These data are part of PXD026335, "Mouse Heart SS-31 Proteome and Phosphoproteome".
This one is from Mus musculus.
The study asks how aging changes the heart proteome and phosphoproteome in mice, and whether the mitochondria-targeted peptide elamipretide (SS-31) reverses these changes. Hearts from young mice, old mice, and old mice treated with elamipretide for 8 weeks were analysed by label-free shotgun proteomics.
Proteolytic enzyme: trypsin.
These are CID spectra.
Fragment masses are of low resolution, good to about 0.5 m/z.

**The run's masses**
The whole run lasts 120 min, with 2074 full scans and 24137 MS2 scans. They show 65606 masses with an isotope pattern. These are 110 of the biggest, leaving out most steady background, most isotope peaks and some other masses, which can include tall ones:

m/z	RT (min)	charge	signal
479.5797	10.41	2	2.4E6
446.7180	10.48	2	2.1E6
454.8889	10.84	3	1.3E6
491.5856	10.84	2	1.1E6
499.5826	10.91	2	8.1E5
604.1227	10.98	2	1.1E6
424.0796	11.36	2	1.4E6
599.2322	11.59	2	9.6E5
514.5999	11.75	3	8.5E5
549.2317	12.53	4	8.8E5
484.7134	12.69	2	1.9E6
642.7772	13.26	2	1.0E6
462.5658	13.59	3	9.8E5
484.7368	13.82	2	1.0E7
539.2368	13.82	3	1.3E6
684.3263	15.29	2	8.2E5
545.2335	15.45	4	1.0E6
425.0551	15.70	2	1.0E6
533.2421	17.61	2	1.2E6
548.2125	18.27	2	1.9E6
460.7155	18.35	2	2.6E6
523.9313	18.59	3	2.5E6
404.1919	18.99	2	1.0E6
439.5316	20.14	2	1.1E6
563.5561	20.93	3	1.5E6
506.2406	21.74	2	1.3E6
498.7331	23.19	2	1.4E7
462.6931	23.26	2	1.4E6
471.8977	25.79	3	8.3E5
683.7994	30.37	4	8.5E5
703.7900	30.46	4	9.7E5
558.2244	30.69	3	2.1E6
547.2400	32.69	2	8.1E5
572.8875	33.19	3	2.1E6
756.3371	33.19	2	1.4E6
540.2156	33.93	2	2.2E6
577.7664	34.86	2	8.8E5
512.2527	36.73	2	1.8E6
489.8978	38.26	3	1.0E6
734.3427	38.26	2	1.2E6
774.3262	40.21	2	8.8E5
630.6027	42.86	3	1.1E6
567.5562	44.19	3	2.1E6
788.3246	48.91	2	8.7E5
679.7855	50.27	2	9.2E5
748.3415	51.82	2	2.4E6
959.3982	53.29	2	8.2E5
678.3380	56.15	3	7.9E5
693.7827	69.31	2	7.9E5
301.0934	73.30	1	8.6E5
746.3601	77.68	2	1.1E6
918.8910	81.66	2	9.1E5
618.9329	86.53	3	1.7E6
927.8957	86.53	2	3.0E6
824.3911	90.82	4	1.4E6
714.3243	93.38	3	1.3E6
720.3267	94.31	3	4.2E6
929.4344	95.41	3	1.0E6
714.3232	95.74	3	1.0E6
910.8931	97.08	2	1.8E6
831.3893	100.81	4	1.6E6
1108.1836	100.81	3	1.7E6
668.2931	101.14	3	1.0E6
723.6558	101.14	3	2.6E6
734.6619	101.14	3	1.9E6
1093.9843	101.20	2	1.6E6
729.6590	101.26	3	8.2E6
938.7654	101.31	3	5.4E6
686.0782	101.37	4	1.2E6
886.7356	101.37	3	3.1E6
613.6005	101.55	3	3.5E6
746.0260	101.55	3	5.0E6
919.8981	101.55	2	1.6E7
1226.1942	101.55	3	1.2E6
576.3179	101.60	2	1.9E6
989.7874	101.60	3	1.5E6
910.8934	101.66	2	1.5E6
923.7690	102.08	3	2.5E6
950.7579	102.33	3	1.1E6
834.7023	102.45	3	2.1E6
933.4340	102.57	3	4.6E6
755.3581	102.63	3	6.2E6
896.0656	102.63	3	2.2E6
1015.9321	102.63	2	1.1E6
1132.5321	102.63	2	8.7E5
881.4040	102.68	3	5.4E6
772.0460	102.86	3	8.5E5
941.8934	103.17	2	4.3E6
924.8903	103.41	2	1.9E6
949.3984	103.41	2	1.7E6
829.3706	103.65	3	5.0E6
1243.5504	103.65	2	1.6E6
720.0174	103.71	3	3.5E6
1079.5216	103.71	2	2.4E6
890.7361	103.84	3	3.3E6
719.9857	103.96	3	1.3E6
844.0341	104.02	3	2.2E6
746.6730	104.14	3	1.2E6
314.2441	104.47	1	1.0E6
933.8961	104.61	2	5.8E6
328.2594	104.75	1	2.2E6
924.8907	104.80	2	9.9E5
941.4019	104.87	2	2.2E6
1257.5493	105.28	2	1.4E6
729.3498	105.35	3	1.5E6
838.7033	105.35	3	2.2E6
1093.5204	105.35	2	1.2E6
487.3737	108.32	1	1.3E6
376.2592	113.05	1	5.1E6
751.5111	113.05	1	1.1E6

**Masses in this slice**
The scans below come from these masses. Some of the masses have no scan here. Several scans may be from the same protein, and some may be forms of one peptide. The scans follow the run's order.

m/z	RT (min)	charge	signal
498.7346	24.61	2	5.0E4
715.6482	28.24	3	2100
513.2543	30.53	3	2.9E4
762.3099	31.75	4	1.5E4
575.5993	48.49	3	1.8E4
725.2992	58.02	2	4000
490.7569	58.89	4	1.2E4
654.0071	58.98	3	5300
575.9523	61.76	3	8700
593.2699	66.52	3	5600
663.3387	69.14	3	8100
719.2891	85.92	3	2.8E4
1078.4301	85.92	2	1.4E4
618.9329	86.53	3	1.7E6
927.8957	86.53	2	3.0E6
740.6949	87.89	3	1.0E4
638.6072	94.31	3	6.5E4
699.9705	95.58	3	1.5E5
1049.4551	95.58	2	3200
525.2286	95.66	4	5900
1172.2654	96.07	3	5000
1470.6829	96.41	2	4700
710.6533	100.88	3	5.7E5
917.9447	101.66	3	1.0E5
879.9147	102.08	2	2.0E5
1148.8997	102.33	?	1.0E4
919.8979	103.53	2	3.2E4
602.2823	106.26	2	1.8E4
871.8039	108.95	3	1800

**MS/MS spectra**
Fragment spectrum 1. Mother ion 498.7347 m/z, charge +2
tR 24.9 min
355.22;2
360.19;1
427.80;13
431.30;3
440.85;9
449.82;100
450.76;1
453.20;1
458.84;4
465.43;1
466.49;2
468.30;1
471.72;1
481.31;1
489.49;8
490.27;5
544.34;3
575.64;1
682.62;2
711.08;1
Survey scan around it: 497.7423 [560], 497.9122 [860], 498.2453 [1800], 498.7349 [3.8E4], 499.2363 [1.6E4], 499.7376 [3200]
Leading candidate: KGVS(ph)NAGQR
How sure: 30%
Competing matches: none found
Source protein: Tubulin epsilon and delta complex protein 2 (Tedc2, Q6GQV0), if the peptide is right
Peak assignments: 449.82 [parent-H3PO4++]; 489.49 [parent-H2O++]; 431.30 [y4]; 468.30 [b5-H3PO4]

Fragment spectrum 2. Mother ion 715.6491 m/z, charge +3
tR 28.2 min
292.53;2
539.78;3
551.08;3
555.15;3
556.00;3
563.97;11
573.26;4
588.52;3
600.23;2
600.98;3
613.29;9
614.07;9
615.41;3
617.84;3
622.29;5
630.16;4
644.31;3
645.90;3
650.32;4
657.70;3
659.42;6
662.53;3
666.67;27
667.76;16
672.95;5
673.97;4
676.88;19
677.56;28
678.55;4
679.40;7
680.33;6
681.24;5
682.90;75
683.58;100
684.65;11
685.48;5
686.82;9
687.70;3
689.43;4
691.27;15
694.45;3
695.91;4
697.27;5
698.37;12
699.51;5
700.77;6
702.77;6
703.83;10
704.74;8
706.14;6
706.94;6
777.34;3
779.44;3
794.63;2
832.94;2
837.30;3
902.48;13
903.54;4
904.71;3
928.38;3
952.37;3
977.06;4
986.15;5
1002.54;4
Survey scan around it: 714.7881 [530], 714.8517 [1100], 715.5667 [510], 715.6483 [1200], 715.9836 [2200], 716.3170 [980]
Leading candidate: RRASMC(cam)SGGT(ph)VGEQQGLDR
How sure: 55%
Competing matches: RRAS(ph)MC(cam)SGGTVGEQQGLDR (20%); RRASMC(cam)S(ph)GGTVGEQQGLDR (15%)
Localization is not certain.
Source protein: FH1/FH2 domain-containing protein 3 (Fhod3, Q76LL6)
Peak assignments for the first candidate: 682.90 [parent-H3PO4+++]; 666.67 [b13-H3PO4++]; 902.48 [y8]; 698.37 [y6-H2O]; 563.97 [b10-H2O++]; 699.51 [y6-H2O iso1]; 903.54 [y8 iso1]; 794.63 [b15-H3PO4++]

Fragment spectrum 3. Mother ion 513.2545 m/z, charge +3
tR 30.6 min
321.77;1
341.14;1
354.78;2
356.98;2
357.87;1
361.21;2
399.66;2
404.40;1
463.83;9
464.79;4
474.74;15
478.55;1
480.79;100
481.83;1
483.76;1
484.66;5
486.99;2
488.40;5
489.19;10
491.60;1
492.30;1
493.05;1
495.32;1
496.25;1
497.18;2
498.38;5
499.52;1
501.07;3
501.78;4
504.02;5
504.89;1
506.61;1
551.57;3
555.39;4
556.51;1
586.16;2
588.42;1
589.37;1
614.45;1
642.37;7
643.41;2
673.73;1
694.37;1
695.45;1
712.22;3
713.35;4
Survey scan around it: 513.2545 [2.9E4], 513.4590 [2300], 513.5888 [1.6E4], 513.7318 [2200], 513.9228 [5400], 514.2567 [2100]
Leading candidate: RLS(ph)STSLASGHSVR
How sure: 45%
Competing matches: RLSSTS(ph)LASGHSVR (30%); RLSS(ph)TSLASGHSVR (20%); RLSST(ph)SLASGHSVR (5%)
Localization is not certain.
Source protein: Serine/threonine-protein kinase D2 (Prkd2, Q8BZ03)
Peak assignments for the first candidate: 480.79 [parent-H3PO4+++]; 498.38 [y4]; 555.39 [y5]; 713.35 [y7]; 551.57 [y11++]; 712.22 [b6]; 399.66 [b8-H3PO4++]; 556.51 [y5 iso1]; 499.52 [y4 iso1]

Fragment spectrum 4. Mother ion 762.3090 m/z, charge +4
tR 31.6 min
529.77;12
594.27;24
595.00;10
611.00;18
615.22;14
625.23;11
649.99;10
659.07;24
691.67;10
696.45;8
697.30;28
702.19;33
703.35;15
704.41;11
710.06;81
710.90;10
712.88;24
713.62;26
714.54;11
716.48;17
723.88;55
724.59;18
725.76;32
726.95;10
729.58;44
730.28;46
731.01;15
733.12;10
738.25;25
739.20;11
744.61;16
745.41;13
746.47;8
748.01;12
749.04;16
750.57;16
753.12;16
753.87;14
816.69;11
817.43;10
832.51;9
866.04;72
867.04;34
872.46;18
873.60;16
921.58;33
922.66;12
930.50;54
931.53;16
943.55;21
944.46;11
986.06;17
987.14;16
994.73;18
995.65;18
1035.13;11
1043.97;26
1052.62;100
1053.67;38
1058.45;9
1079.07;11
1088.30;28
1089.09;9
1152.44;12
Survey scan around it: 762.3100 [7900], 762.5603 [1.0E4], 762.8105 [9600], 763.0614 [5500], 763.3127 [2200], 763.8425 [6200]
Leading candidate: KVEEEQEADEEDVSEEEAEDREGAS(ph)K
How sure: 45%
Competing matches: KVEEEQEADEEDVS(ph)EEEAEDREGASK (45%)
Localization is not certain.
Source protein: Thioredoxin-related transmembrane protein 1 (Tmx1, Q8VBT0)
Peak assignments for the first candidate: 1052.62 [y18++]; 710.06 [y13-H3PO4++]; 866.04 [y15++]; 930.50 [y16++]; 702.19 [y18+++]; 725.76 [y19+++]; 594.27 [b10++]; 659.07 [b11++]; 943.55 [b8]; 872.46 [b7]; 716.48 [b12++]; 615.22 [b5]; 529.77 [b9++]; 1152.44 [y20++]; 1058.45 [b9]; 696.45 [y18-NH3+++]

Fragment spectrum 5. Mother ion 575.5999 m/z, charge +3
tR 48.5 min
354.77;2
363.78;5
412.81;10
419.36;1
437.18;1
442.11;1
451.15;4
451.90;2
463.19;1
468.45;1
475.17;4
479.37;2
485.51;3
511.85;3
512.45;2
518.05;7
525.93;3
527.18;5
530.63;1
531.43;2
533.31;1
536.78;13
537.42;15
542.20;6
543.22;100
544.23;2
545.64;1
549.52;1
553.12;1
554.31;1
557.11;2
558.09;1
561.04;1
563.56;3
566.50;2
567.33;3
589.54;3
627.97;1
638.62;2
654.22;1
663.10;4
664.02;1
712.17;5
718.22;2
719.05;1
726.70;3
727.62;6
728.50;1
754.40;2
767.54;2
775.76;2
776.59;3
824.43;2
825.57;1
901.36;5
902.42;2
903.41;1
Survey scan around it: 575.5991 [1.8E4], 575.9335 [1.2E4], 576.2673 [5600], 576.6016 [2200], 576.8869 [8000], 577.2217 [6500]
Leading candidate: (ac)-MEFGKHEPGSS(ph)LKR
How sure: 65%
Competing matches: (ac)-MEFGKHEPGS(ph)SLKR (30%)
Localization is not certain.
Source protein: Isoform 4 of Muscular LMNA-interacting protein (Mlip, Q5FW52-4) (or a close relative)
Peak assignments for the first candidate: 543.22 [parent-H3PO4+++]; 536.78 [y9-H2O++]; 412.81 [y7++]; 363.78 [y7-H3PO4++]; 901.36 [b7]; 451.15 [b7++]; 589.54 [y11-H3PO4++]; 776.59 [y13++]; 902.42 [b7 iso1]

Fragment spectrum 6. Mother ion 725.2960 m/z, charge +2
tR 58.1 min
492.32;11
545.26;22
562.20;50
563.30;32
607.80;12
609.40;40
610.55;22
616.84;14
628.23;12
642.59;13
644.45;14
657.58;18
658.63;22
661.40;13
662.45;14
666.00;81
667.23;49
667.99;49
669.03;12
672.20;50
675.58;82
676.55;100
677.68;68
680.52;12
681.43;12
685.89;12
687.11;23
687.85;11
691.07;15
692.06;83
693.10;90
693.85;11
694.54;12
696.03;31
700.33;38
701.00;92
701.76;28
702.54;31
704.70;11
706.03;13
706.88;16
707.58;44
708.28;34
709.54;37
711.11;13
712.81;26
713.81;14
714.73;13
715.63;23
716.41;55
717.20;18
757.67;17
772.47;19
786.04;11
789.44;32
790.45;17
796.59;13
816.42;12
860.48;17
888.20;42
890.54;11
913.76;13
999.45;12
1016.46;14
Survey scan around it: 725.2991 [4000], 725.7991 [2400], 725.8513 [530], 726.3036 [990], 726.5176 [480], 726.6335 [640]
Leading candidate: SSTS(ph)FANIQENAT
How sure: 45%
Competing matches: SS(ph)TSFANIQENAT (25%); SST(ph)SFANIQENAT (15%); S(ph)STSFANIQENAT (10%)
Localization is not certain.
Source protein: Osteopetrosis-associated transmembrane protein 1 (Ostm1, Q8BGT0)
Peak assignments for the first candidate: 676.55 [parent-H3PO4++]; 716.41 [parent-H2O++]; 562.20 [y5]; 888.20 [b8]; 789.44 [y7]; 545.26 [y5-NH3]; 860.48 [y8]; 1016.46 [b9]; 661.40 [b6]; 999.45 [b9-NH3]; 492.32 [b5-H3PO4]

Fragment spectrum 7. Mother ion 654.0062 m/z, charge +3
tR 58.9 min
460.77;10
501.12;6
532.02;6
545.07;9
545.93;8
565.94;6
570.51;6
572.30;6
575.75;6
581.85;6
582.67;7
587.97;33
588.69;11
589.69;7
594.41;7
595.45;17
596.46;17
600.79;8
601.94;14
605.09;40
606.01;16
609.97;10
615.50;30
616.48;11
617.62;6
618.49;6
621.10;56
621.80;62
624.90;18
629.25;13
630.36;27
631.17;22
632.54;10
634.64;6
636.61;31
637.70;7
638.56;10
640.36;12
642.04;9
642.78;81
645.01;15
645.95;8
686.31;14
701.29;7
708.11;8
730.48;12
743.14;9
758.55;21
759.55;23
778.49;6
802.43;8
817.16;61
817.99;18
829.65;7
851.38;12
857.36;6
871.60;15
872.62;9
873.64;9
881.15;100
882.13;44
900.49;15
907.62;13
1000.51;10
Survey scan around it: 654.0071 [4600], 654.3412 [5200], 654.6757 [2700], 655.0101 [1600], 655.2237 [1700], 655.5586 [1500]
Leading candidate: AQKDEEKMEIQEIQLK
How sure: 99%
Competing matches: none found
Source protein: Tropomyosin alpha-1 chain (Tpm1, P58771)
Peak assignments: 881.15 [y14++]; 817.16 [y13++]; 587.97 [y14+++]; 630.36 [y5 or y10++]; 759.55 [y12++]; 758.55 [y6]; 871.60 [y7]; 601.94 [b10++]; 907.62 [b15++]; 730.48 [b12++]; 1000.51 [y8]; 872.62 [y7 iso1]; 701.29 [b6]; 829.65 [b7]; 572.30 [b5]

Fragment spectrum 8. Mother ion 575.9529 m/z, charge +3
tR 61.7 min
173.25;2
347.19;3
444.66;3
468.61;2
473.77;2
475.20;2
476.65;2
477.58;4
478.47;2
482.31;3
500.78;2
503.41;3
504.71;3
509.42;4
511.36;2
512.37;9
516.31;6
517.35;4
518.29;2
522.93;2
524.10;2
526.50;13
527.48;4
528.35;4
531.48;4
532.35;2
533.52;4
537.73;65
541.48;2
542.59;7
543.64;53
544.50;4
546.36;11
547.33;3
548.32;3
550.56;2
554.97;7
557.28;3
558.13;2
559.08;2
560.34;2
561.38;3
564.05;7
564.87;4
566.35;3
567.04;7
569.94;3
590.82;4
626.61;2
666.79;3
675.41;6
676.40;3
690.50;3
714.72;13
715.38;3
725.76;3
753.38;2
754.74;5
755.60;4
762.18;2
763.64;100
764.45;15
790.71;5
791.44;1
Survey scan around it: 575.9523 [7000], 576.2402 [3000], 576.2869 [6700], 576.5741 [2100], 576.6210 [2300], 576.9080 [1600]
Leading candidate: TVTNNLKS(ph)LEAQAEK
How sure: 50%
Competing matches: TVT(ph)NNLKSLEAQAEK (45%)
Localization is not certain.
Source protein: Tropomyosin alpha-1 chain (Tpm1, P58771)
Peak assignments for the first candidate: 763.64 [y13++]; 543.64 [parent-H3PO4+++]; 714.72 [y13-H3PO4++]; 526.50 [b9++]; 546.36 [y5]; 512.37 [b5-H2O]; 675.41 [y6]; 547.33 [y5 iso1]; 347.19 [y3]; 676.40 [y6 iso1]

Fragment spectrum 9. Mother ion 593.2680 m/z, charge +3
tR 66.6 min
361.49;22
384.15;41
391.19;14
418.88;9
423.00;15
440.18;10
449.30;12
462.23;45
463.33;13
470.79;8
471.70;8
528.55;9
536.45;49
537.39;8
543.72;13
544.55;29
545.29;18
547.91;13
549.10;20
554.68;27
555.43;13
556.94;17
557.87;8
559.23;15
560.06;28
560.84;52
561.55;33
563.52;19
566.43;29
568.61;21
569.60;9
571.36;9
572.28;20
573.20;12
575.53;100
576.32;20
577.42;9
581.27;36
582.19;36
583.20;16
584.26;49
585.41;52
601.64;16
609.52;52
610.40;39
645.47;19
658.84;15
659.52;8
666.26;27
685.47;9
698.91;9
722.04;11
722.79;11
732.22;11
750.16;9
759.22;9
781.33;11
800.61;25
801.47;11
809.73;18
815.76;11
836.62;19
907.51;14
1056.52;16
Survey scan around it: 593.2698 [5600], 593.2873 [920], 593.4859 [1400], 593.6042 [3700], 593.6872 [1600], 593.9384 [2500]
Leading candidate: RLS(ph)TQFENLM(ox)AESR
How sure: 80%
Competing matches: RLST(ph)QFENLM(ox)AESR (20%)
Localization is not certain.
Source protein: Syncoilin (Sync, Q9EPM5)
Peak assignments for the first candidate: 609.52 [y5]; 560.84 [parent-H3PO4+++]; 585.41 [b9++]; 536.45 [b9-H3PO4++]; 462.23 [y4]; 666.26 [b5]; 836.62 [y7]; 645.47 [b11-H3PO4++]; 556.94 [y9++]; 1056.52 [b8]; 658.84 [b10++]; 423.00 [b7-H3PO4++]; 391.19 [y3]; 463.33 [y4 iso1]; 759.22 [b12++]; 418.88 [y7++]

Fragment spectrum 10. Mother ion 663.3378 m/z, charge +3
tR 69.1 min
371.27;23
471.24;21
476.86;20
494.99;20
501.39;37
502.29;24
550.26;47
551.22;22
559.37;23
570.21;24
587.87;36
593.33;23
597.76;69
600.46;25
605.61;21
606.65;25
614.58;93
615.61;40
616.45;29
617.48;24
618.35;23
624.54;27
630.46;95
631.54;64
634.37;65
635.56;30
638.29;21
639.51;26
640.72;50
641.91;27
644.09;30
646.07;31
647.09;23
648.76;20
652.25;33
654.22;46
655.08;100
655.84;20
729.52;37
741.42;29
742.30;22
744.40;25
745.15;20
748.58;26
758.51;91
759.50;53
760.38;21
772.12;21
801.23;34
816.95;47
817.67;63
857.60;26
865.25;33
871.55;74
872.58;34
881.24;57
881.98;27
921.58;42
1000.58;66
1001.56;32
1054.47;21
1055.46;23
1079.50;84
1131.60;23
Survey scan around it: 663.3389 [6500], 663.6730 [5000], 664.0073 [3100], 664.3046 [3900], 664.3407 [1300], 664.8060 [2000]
Against scan 7, the neutral mass is about 27.99 Da heavier. Recurring here: that scan's y6, y7, y8, y13++, y14++ and y14+++. Moved by the same mass, divided by the ion's charge: scan 7's b7 to 857.60, b12++ to 744.40, b15++ to 921.58.
Leading candidate: (fo)-AQKDEEKMEIQEIQLK
How sure: 80%
Competing matches: none found
Source protein: Tropomyosin alpha-1 chain (Tpm1, P58771), if the peptide is right
Peak assignments: 630.46 [y5]; 758.51 [y6]; 871.55 [y7]; 1000.58 [y8]; 881.24 [y14++]; 816.95 [y13++]; 921.58 [b15++]; 501.39 [y4]; 587.87 [y14+++]; 801.23 [b13++]; 872.58 [y7 iso1]; 865.25 [b14++]; 1001.56 [y8 iso1]; 741.42 [y6-NH3]; 857.60 [b7]; 744.40 [b12++]; 559.37 [b9++]; 371.27 [y3-NH3]; 1131.60 [y9]; 471.24 [b4]; 494.99 [b8++]

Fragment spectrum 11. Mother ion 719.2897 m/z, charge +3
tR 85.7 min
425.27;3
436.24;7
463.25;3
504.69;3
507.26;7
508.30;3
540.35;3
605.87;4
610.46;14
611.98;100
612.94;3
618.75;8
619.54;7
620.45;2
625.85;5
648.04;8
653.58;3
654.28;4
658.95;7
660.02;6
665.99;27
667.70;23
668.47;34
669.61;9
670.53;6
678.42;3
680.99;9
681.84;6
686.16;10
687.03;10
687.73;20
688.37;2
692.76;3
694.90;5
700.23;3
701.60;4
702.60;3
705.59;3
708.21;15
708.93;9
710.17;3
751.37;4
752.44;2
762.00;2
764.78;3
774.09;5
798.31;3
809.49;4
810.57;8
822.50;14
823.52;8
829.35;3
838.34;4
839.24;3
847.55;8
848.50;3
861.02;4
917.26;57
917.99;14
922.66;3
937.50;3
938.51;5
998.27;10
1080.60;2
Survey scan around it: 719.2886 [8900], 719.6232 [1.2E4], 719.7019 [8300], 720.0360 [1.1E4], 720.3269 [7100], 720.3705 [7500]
Leading candidate: AEYVFIVDS(ph)DGEDEATC(cam)R
How sure: 90%
Competing matches: none found
Source protein: Isoform 4 of Muscular LMNA-interacting protein (Mlip, Q5FW52-4) (or a close relative)
Peak assignments: 667.70 [y11++]; 822.50 [b7]; 847.55 [y14++]; 823.52 [b7 iso1]; 436.24 [y3]; 507.26 [y4]; 751.37 [y6]; 463.25 [b4]; 752.44 [y6 iso1]

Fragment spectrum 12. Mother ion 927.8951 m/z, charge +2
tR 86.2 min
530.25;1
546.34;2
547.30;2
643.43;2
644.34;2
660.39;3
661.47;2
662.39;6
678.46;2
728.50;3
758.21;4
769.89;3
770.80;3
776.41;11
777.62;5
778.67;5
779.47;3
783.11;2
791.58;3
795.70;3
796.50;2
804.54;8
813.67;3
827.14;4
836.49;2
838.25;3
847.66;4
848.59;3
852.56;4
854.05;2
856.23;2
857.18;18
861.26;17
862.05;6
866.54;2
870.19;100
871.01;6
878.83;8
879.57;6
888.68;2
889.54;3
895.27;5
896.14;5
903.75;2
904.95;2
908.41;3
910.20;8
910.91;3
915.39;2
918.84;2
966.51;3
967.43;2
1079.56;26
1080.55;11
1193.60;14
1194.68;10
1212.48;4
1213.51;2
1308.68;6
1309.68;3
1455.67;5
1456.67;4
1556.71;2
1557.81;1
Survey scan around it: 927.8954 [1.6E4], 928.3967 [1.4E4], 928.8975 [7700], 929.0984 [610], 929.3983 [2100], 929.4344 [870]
Leading candidate: AISEELDHALNDM(ox)TS(ph)I
How sure: 90%
Competing matches: AISEELDHALNDM(ox)T(ph)SI (10%)
Localization is not certain.
Source protein: Tropomyosin alpha-1 chain (Tpm1, P58771)
Peak assignments for the first candidate: 1079.56 [b10]; 1193.60 [b11]; 1080.55 [b10 iso1]; 776.41 [y6]; 1194.68 [b11 iso1]; 662.39 [y5]; 1455.67 [b13]; 895.27 [b8]; 1456.67 [b13 iso1]; 1212.48 [y10]; 889.54 [y7]; 966.51 [b9]; 644.34 [y5-H2O]; 678.46 [y6-H3PO4]; 1213.51 [y10 iso1]; 643.43 [b6]; 1556.71 [b14]; 967.43 [b9 iso1]; 1557.81 [b14 iso1]

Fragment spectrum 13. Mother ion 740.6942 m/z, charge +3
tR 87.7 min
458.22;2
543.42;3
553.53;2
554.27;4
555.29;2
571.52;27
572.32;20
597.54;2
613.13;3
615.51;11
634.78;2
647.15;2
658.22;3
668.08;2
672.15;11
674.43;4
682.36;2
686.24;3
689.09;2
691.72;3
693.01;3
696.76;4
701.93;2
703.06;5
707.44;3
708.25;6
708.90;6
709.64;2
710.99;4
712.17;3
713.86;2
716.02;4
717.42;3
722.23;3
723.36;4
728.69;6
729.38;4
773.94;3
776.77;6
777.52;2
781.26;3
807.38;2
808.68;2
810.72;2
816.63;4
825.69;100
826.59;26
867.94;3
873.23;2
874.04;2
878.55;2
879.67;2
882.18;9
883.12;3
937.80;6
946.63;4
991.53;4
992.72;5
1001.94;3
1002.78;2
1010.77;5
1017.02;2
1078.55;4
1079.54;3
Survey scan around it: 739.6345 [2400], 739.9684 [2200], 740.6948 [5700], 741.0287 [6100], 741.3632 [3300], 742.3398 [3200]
Leading candidate: AEEQLPPLLSPPS(ph)PSTPHSR
How sure: 50%
Competing matches: AEEQLPPLLS(ph)PPSPSTPHSR (30%); AEEQLPPLLSPPSPST(ph)PHSR (5%); AEEQLPPLLSPPSPS(ph)TPHSR (5%)
Localization is not certain.
Source protein: Myosin phosphatase Rho-interacting protein (Mprip, P97434)
Peak assignments for the first candidate: 825.69 [y15++]; 571.52 [y10++ or b5]; 615.51 [y11++]; 672.15 [y12++]; 882.18 [y16++]; 991.53 [b9]; 1078.55 [b10]; 781.26 [y7]; 1079.54 [b10 iso1]

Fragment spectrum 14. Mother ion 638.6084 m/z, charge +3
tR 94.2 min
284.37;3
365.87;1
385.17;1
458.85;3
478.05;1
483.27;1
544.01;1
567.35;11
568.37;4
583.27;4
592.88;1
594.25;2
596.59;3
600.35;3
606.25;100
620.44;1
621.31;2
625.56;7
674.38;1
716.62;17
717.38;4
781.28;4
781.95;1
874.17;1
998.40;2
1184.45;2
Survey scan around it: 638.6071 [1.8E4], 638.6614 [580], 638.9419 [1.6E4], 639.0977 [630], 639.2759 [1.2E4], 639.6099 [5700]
Leading candidate: S(ph)WEPFRDWYPAHSR
How sure: 99%
Competing matches: none found
Source protein: Heat shock protein beta-1 (Hspb1, P14602)
Peak assignments: 606.25 [parent-H3PO4+++]; 716.62 [y11++]; 567.35 [y5]; 625.56 [b9-H3PO4++]; 583.27 [y13+++]; 568.37 [y5 iso1]; 781.28 [y12++]; 284.37 [y5++]; 458.85 [y7++]; 998.40 [b7]; 1184.45 [b8]; 385.17 [b3-H3PO4]

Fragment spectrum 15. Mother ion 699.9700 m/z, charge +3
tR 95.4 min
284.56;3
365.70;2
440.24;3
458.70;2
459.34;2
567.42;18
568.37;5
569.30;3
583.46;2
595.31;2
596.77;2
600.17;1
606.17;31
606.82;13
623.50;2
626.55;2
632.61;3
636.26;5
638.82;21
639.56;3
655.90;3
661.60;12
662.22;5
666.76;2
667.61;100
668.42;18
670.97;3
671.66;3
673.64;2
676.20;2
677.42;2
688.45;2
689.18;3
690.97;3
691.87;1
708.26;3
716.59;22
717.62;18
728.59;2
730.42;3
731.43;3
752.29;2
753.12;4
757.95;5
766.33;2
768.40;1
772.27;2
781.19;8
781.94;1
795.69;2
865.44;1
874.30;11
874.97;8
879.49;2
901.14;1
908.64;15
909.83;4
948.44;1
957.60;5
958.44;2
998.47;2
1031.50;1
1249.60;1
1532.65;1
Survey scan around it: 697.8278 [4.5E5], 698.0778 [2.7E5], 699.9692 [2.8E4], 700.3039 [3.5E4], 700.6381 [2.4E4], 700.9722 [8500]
Relative to scan 14, the neutral mass is about 184.08 Da heavier. Shared peaks include that scan's y5, y11++ and y12++.
Leading candidate: SPS(ph)WEPFRDWYPAHSR
How sure: 85%
Competing matches: S(ph)PSWEPFRDWYPAHSR (15%)
Localization is not certain.
Source protein: Heat shock protein beta-1 (Hspb1, P14602)
Peak assignments for the first candidate: 667.61 [parent-H3PO4+++]; 606.17 [y14-H3PO4+++]; 716.59 [y11++]; 638.82 [y14+++]; 567.42 [y5]; 908.64 [y14-H3PO4++]; 874.30 [y13++]; 781.19 [y12++]; 568.37 [y5 iso1]; 670.97 [y15+++]; 440.24 [b4-H3PO4]; 730.42 [y6]; 1031.50 [y8]

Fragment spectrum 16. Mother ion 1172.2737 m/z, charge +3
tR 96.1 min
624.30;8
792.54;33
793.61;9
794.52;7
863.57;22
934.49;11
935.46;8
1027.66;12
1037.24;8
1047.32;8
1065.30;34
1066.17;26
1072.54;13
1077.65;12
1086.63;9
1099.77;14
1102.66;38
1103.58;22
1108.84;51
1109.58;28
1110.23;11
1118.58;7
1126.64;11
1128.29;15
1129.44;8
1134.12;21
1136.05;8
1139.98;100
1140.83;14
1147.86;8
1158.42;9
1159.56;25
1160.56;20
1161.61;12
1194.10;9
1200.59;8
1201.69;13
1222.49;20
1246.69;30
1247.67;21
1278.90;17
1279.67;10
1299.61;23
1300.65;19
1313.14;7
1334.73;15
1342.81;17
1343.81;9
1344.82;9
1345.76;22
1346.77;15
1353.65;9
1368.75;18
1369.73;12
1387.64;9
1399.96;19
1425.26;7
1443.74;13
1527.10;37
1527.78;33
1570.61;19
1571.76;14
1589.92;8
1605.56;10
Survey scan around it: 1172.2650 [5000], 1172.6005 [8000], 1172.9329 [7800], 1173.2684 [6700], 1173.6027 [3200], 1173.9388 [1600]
Leading candidate: AHSS(ph)PASLQLGAVSPGTLTASGVVSGPAAAPAAQHLR
How sure: 65%
Competing matches: AHS(ph)SPASLQLGAVSPGTLTASGVVSGPAAAPAAQHLR (15%); AHSSPAS(ph)LQLGAVSPGTLTASGVVSGPAAAPAAQHLR (5%)
Localization is not certain.
Source protein: Transcriptional coactivator YAP1 (Yap1, P46938)
Peak assignments for the first candidate: 1139.98 [parent-H3PO4+++]; 1108.84 [y24++]; 1102.66 [y11]; 1527.10 [y33++]; 1065.30 [y23++]; 792.54 [y7]; 1246.69 [y13]; 1159.56 [y12]; 1299.61 [b13]; 863.57 [y8]; 1103.58 [y11 iso1]; 1345.76 [y14]; 1247.67 [y13 iso1]; 1160.56 [y12 iso1]; 1222.49 [y27++]; 1300.65 [b13 iso1]; 1368.75 [b14-H2O]; 1278.90 [y28++]; 1342.81 [y29++]; 1346.77 [y14 iso1]; 1099.77 [y24-H2O++]; 1072.54 [b10]; 1201.69 [b13-H3PO4]; 1369.73 [b14-H2O iso1]; 934.49 [y9]; 1158.42 [y25++ or b26-H3PO4++]; 793.61 [y7 iso1]; 624.30 [y5]; 935.46 [y9 iso1]; 1200.59 [b12]; 1313.14 [b30-H3PO4++]

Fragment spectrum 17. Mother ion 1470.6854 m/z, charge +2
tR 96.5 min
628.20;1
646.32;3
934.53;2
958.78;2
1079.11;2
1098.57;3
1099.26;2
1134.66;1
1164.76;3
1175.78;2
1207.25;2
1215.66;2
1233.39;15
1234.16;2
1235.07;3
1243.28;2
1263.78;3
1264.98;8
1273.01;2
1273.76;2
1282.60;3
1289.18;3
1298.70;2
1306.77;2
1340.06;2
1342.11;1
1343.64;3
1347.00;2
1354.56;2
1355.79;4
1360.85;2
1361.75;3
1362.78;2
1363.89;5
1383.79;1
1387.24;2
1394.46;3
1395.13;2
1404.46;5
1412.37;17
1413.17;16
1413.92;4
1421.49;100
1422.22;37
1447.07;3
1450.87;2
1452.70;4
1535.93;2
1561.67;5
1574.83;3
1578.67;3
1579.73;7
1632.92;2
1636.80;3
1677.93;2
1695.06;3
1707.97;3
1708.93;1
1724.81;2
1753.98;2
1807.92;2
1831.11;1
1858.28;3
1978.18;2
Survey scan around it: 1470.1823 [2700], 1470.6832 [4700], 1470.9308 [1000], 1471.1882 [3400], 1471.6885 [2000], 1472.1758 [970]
Leading candidate: RT(ph)PSLLEQEVKPSTELEYLGPDEND selected as M+1
How sure: 60%
Competing matches: RTPS(ph)LLEQEVKPSTELEYLGPDEND selected as M+1 (30%)
Localization is not certain.
Source protein: Solute carrier family 2, facilitated glucose transporter member 4 (Slc2a4, P14142)
Peak assignments for the first candidate: 1421.49 [parent-H3PO4++]; 1233.39 [b10 or b22-H3PO4++]; 1561.67 [y14-NH3]; 1343.64 [b11-H2O]; 1394.46 [y12]; 1098.57 [b19-H3PO4++]; 646.32 [y6]; 1578.67 [y14]; 1361.75 [b11]; 1263.78 [b11-H3PO4]; 1215.66 [b10-H2O]; 1362.78 [b11 iso1]; 1677.93 [b15-H3PO4]; 1360.85 [b12-H3PO4]

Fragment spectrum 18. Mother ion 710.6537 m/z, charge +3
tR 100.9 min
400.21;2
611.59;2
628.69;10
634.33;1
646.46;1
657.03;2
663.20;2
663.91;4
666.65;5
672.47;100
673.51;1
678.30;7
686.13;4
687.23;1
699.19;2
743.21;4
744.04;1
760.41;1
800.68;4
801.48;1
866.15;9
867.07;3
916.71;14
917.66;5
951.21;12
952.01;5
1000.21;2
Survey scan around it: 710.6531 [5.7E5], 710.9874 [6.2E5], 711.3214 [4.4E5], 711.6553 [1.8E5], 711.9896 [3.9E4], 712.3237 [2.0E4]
Leading candidate: YKAISEELDHALNDMTS(ph)I
How sure: 80%
Competing matches: YKAISEELDHALNDMT(ph)SI (10%)
Localization is not certain.
Source protein: Tropomyosin alpha-1 chain (Tpm1, P58771)
Peak assignments for the first candidate: 916.71 [b16++]; 951.21 [b17-H3PO4++]; 866.15 [b15++]; 678.30 [parent-H3PO4+++]; 686.13 [b12++]; 800.68 [b14++]; 400.21 [y3]

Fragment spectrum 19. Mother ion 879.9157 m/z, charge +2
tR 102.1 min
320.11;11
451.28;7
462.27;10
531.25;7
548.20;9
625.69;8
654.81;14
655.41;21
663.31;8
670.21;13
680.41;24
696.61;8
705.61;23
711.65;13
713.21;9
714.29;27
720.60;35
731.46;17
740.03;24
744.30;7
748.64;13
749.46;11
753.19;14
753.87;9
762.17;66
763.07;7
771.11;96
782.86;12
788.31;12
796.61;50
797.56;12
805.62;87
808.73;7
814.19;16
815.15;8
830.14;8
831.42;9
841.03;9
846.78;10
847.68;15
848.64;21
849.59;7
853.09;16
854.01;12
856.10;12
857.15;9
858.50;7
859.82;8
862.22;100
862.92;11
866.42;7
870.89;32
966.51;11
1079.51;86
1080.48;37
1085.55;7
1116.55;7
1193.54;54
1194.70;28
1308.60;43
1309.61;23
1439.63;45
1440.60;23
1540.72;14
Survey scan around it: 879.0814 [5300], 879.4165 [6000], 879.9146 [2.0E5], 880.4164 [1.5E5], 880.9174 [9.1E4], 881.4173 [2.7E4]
Against scan 12, this peptide measures about 95.96 Da lighter. Shared peaks include that scan's b9, b10 and b11. Moved by the same mass: that scan's y10 to 1116.55.
Leading candidate: AISEELDHALNDMTSI
How sure: 99%
Competing matches: none found
Source protein: Tropomyosin alpha-1 chain (Tpm1, P58771)
Peak assignments: 771.11 [b14++]; 1079.51 [b10]; 1193.54 [b11]; 1439.63 [b13]; 1308.60 [b12]; 1080.48 [b10 iso1]; 720.60 [b13++]; 870.89 [parent-H2O++]; 1194.70 [b11 iso1]; 1440.60 [b13 iso1]; 1309.61 [b12 iso1]; 1540.72 [b14]; 654.81 [b12++]; 788.31 [y14++]; 320.11 [y3]; 966.51 [b9]; 548.20 [y5-H2O]; 663.31 [y6-NH3]; 531.25 [b10-H2O++]; 744.30 [y13++]; 451.28 [y4]; 1116.55 [y10]

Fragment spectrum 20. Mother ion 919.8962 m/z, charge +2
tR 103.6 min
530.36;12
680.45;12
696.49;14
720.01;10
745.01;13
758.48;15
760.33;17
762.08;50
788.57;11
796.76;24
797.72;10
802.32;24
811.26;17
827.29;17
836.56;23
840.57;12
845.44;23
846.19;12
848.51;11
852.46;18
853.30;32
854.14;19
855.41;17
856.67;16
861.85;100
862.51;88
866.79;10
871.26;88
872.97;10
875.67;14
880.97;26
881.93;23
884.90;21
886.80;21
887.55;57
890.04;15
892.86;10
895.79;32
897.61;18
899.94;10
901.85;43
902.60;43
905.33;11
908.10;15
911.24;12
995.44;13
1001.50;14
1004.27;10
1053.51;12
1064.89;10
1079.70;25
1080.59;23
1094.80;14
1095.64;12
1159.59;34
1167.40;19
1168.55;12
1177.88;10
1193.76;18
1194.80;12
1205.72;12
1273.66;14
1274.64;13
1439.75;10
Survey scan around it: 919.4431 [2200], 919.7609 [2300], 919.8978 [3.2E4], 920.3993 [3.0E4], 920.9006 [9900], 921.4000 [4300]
Compared with scan 12, this peptide measures about 16.00 Da lighter. Shared peaks include scan 12's b10 and b11. Moved by the same mass: scan 12's b13 to 1439.75, y6 to 760.33.
Leading candidate: AISEELDHALNDMT(ph)SI
How sure: 70%
Competing matches: AISEELDHALNDMTS(ph)I (20%); AIS(ph)EELDHALNDMTSI (10%)
Localization is not certain.
Source protein: Tropomyosin alpha-1 chain (Tpm1, P58771)
Peak assignments for the first candidate: 871.26 [parent-H3PO4++]; 762.08 [b14-H3PO4++]; 895.79 [b8]; 1079.70 [b10]; 1193.76 [b11]; 760.33 [y6]; 758.48 [b7]; 530.36 [b5]; 1194.80 [b11 iso1]; 911.24 [parent-H2O++]; 720.01 [y12++]; 1439.75 [b13]

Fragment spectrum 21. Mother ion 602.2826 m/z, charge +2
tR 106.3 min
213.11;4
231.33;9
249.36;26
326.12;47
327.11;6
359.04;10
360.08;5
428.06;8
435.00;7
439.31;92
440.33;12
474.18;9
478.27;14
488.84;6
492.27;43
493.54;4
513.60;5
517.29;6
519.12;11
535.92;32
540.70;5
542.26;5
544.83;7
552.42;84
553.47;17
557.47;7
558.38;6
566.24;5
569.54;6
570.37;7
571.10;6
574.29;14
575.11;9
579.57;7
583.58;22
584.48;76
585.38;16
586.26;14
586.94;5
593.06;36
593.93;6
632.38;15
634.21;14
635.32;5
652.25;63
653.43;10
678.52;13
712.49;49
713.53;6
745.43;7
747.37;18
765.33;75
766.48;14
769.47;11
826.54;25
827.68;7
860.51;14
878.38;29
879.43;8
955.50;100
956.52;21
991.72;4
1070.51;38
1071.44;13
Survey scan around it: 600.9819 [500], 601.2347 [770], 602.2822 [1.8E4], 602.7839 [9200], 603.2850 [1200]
Leading candidate: (fo)-ALLLLC(cam)GGEDD
How sure: 90%
Competing matches: none found
Source protein: Annexin A5 (Anxa5, P48036)
Peak assignments: 955.50 [b9]; 439.31 [b4]; 552.42 [b5]; 765.33 [y7]; 652.25 [y6]; 712.49 [b6]; 326.12 [b3]; 492.27 [y5]; 1070.51 [b10]; 593.06 [parent-H2O++]; 878.38 [y8]; 826.54 [b8]; 956.52 [b9 iso1]; 747.37 [y7-H2O]; 553.47 [b5 iso1]; 766.48 [y7 iso1]; 634.21 [y6-H2O]; 1071.44 [b10 iso1]; 440.33 [b4 iso1]; 769.47 [b7]; 653.43 [y6 iso1]; 474.18 [y5-H2O]; 879.43 [y8 iso1]; 827.68 [b8 iso1]; 713.53 [b6 iso1]; 635.32 [y6-H2O iso1]; 213.11 [b2]

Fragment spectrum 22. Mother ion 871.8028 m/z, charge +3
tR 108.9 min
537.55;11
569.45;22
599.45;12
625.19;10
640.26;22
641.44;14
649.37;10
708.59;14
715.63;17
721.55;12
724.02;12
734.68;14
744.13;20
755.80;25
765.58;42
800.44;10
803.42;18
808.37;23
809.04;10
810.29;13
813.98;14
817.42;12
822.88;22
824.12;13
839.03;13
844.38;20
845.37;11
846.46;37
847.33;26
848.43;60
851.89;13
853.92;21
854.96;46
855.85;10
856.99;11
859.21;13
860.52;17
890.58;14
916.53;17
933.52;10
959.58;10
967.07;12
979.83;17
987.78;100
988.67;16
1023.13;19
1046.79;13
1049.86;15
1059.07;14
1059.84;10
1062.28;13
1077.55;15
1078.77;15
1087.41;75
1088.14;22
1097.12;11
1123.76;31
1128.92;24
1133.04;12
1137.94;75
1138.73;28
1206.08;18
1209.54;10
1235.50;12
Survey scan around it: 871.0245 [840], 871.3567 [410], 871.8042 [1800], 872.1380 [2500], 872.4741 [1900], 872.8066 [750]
Leading candidate: (fo)-VLVTGAAGQIAYSLLYSIGNGSVFGK
How sure: 40%
Competing matches: none found
Source protein: Malate dehydrogenase, cytoplasmic (Mdh1, P14152), if the peptide is right
Peak assignments: 987.78 [y19++]; 1137.94 [y23++]; 1087.41 [y22++]; 765.58 [y8]; 569.45 [b6]; 1023.13 [y20++]; 1206.08 [b24++]; 708.59 [y7]; 721.55 [y14++]; 537.55 [y5]

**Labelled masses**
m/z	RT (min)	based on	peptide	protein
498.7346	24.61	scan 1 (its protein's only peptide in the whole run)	KGVS(ph)NAGQR (only a guess)	Tedc2, if the peptide is right (rests on one peptide)
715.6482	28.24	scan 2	RRASMC(cam)SGGT(ph)VGEQQGLDR (site uncertain)	Fhod3
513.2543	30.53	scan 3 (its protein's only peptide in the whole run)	RLS(ph)STSLASGHSVR (site uncertain)	Prkd2 (rests on one peptide)
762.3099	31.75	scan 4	KVEEEQEADEEDVSEEEAEDREGAS(ph)K (site uncertain)	Tmx1
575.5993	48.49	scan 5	(ac)-MEFGKHEPGSS(ph)LKR (site uncertain)	Mlip (or a close relative)
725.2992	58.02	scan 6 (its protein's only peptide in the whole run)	SSTS(ph)FANIQENAT (site uncertain)	Ostm1 (rests on one peptide)
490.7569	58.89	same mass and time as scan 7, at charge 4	AQKDEEKMEIQEIQLK	Tpm1
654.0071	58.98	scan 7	AQKDEEKMEIQEIQLK	Tpm1
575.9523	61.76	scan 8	TVTNNLKS(ph)LEAQAEK (site uncertain)	Tpm1
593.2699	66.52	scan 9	RLS(ph)TQFENLM(ox)AESR (site uncertain)	Sync
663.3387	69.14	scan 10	(fo)-AQKDEEKMEIQEIQLK (uncertain)	Tpm1, if the peptide is right
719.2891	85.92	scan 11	AEYVFIVDS(ph)DGEDEATC(cam)R	Mlip (or a close relative)
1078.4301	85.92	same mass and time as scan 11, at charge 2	AEYVFIVDS(ph)DGEDEATC(cam)R	Mlip (or a close relative)
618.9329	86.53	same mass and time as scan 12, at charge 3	AISEELDHALNDM(ox)TS(ph)I (site uncertain)	Tpm1
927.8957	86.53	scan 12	AISEELDHALNDM(ox)TS(ph)I (site uncertain)	Tpm1
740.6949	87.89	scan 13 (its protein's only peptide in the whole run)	AEEQLPPLLSPPS(ph)PSTPHSR (site uncertain)	Mprip (rests on one peptide)
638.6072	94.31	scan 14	S(ph)WEPFRDWYPAHSR	Hspb1
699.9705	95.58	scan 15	SPS(ph)WEPFRDWYPAHSR (site uncertain)	Hspb1
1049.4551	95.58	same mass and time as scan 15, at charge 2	SPS(ph)WEPFRDWYPAHSR (site uncertain)	Hspb1
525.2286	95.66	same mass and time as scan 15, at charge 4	SPS(ph)WEPFRDWYPAHSR (site uncertain)	Hspb1
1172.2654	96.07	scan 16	AHSS(ph)PASLQLGAVSPGTLTASGVVSGPAAAPAAQHLR (site uncertain)	Yap1
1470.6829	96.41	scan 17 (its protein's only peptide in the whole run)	RT(ph)PSLLEQEVKPSTELEYLGPDEND selected as M+1 (site uncertain)	Slc2a4 (rests on one peptide)
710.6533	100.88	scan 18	YKAISEELDHALNDMTS(ph)I (site uncertain)	Tpm1
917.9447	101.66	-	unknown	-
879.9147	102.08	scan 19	AISEELDHALNDMTSI	Tpm1
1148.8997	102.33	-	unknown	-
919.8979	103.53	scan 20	AISEELDHALNDMT(ph)SI (site uncertain)	Tpm1
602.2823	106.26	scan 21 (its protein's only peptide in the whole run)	(fo)-ALLLLC(cam)GGEDD	Anxa5 (rests on one peptide)
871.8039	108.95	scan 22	(fo)-VLVTGAAGQIAYSLLYSIGNGSVFGK (only a guess)	Mdh1, if the peptide is right

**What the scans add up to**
- Scans 5 and 11: 2 peptides of Isoform 4 of Muscular LMNA-interacting protein (Mlip, Q5FW52-4). These scans cover residues 1-14 and 129-146 of its 279 residues. Each could also come from a close relative.
- Scans 7, 8, 12, 18, 19 and 20: 4 peptides of Tropomyosin alpha-1 chain (Tpm1, P58771). These scans cover residues 134-149, 199-213 and 267-284 of its 284 residues. Scan 10 may belong here too.
- Scans 14 and 15: 2 peptides of Heat shock protein beta-1 (Hspb1, P14602). These scans cover residues 13-28 of its 209 residues.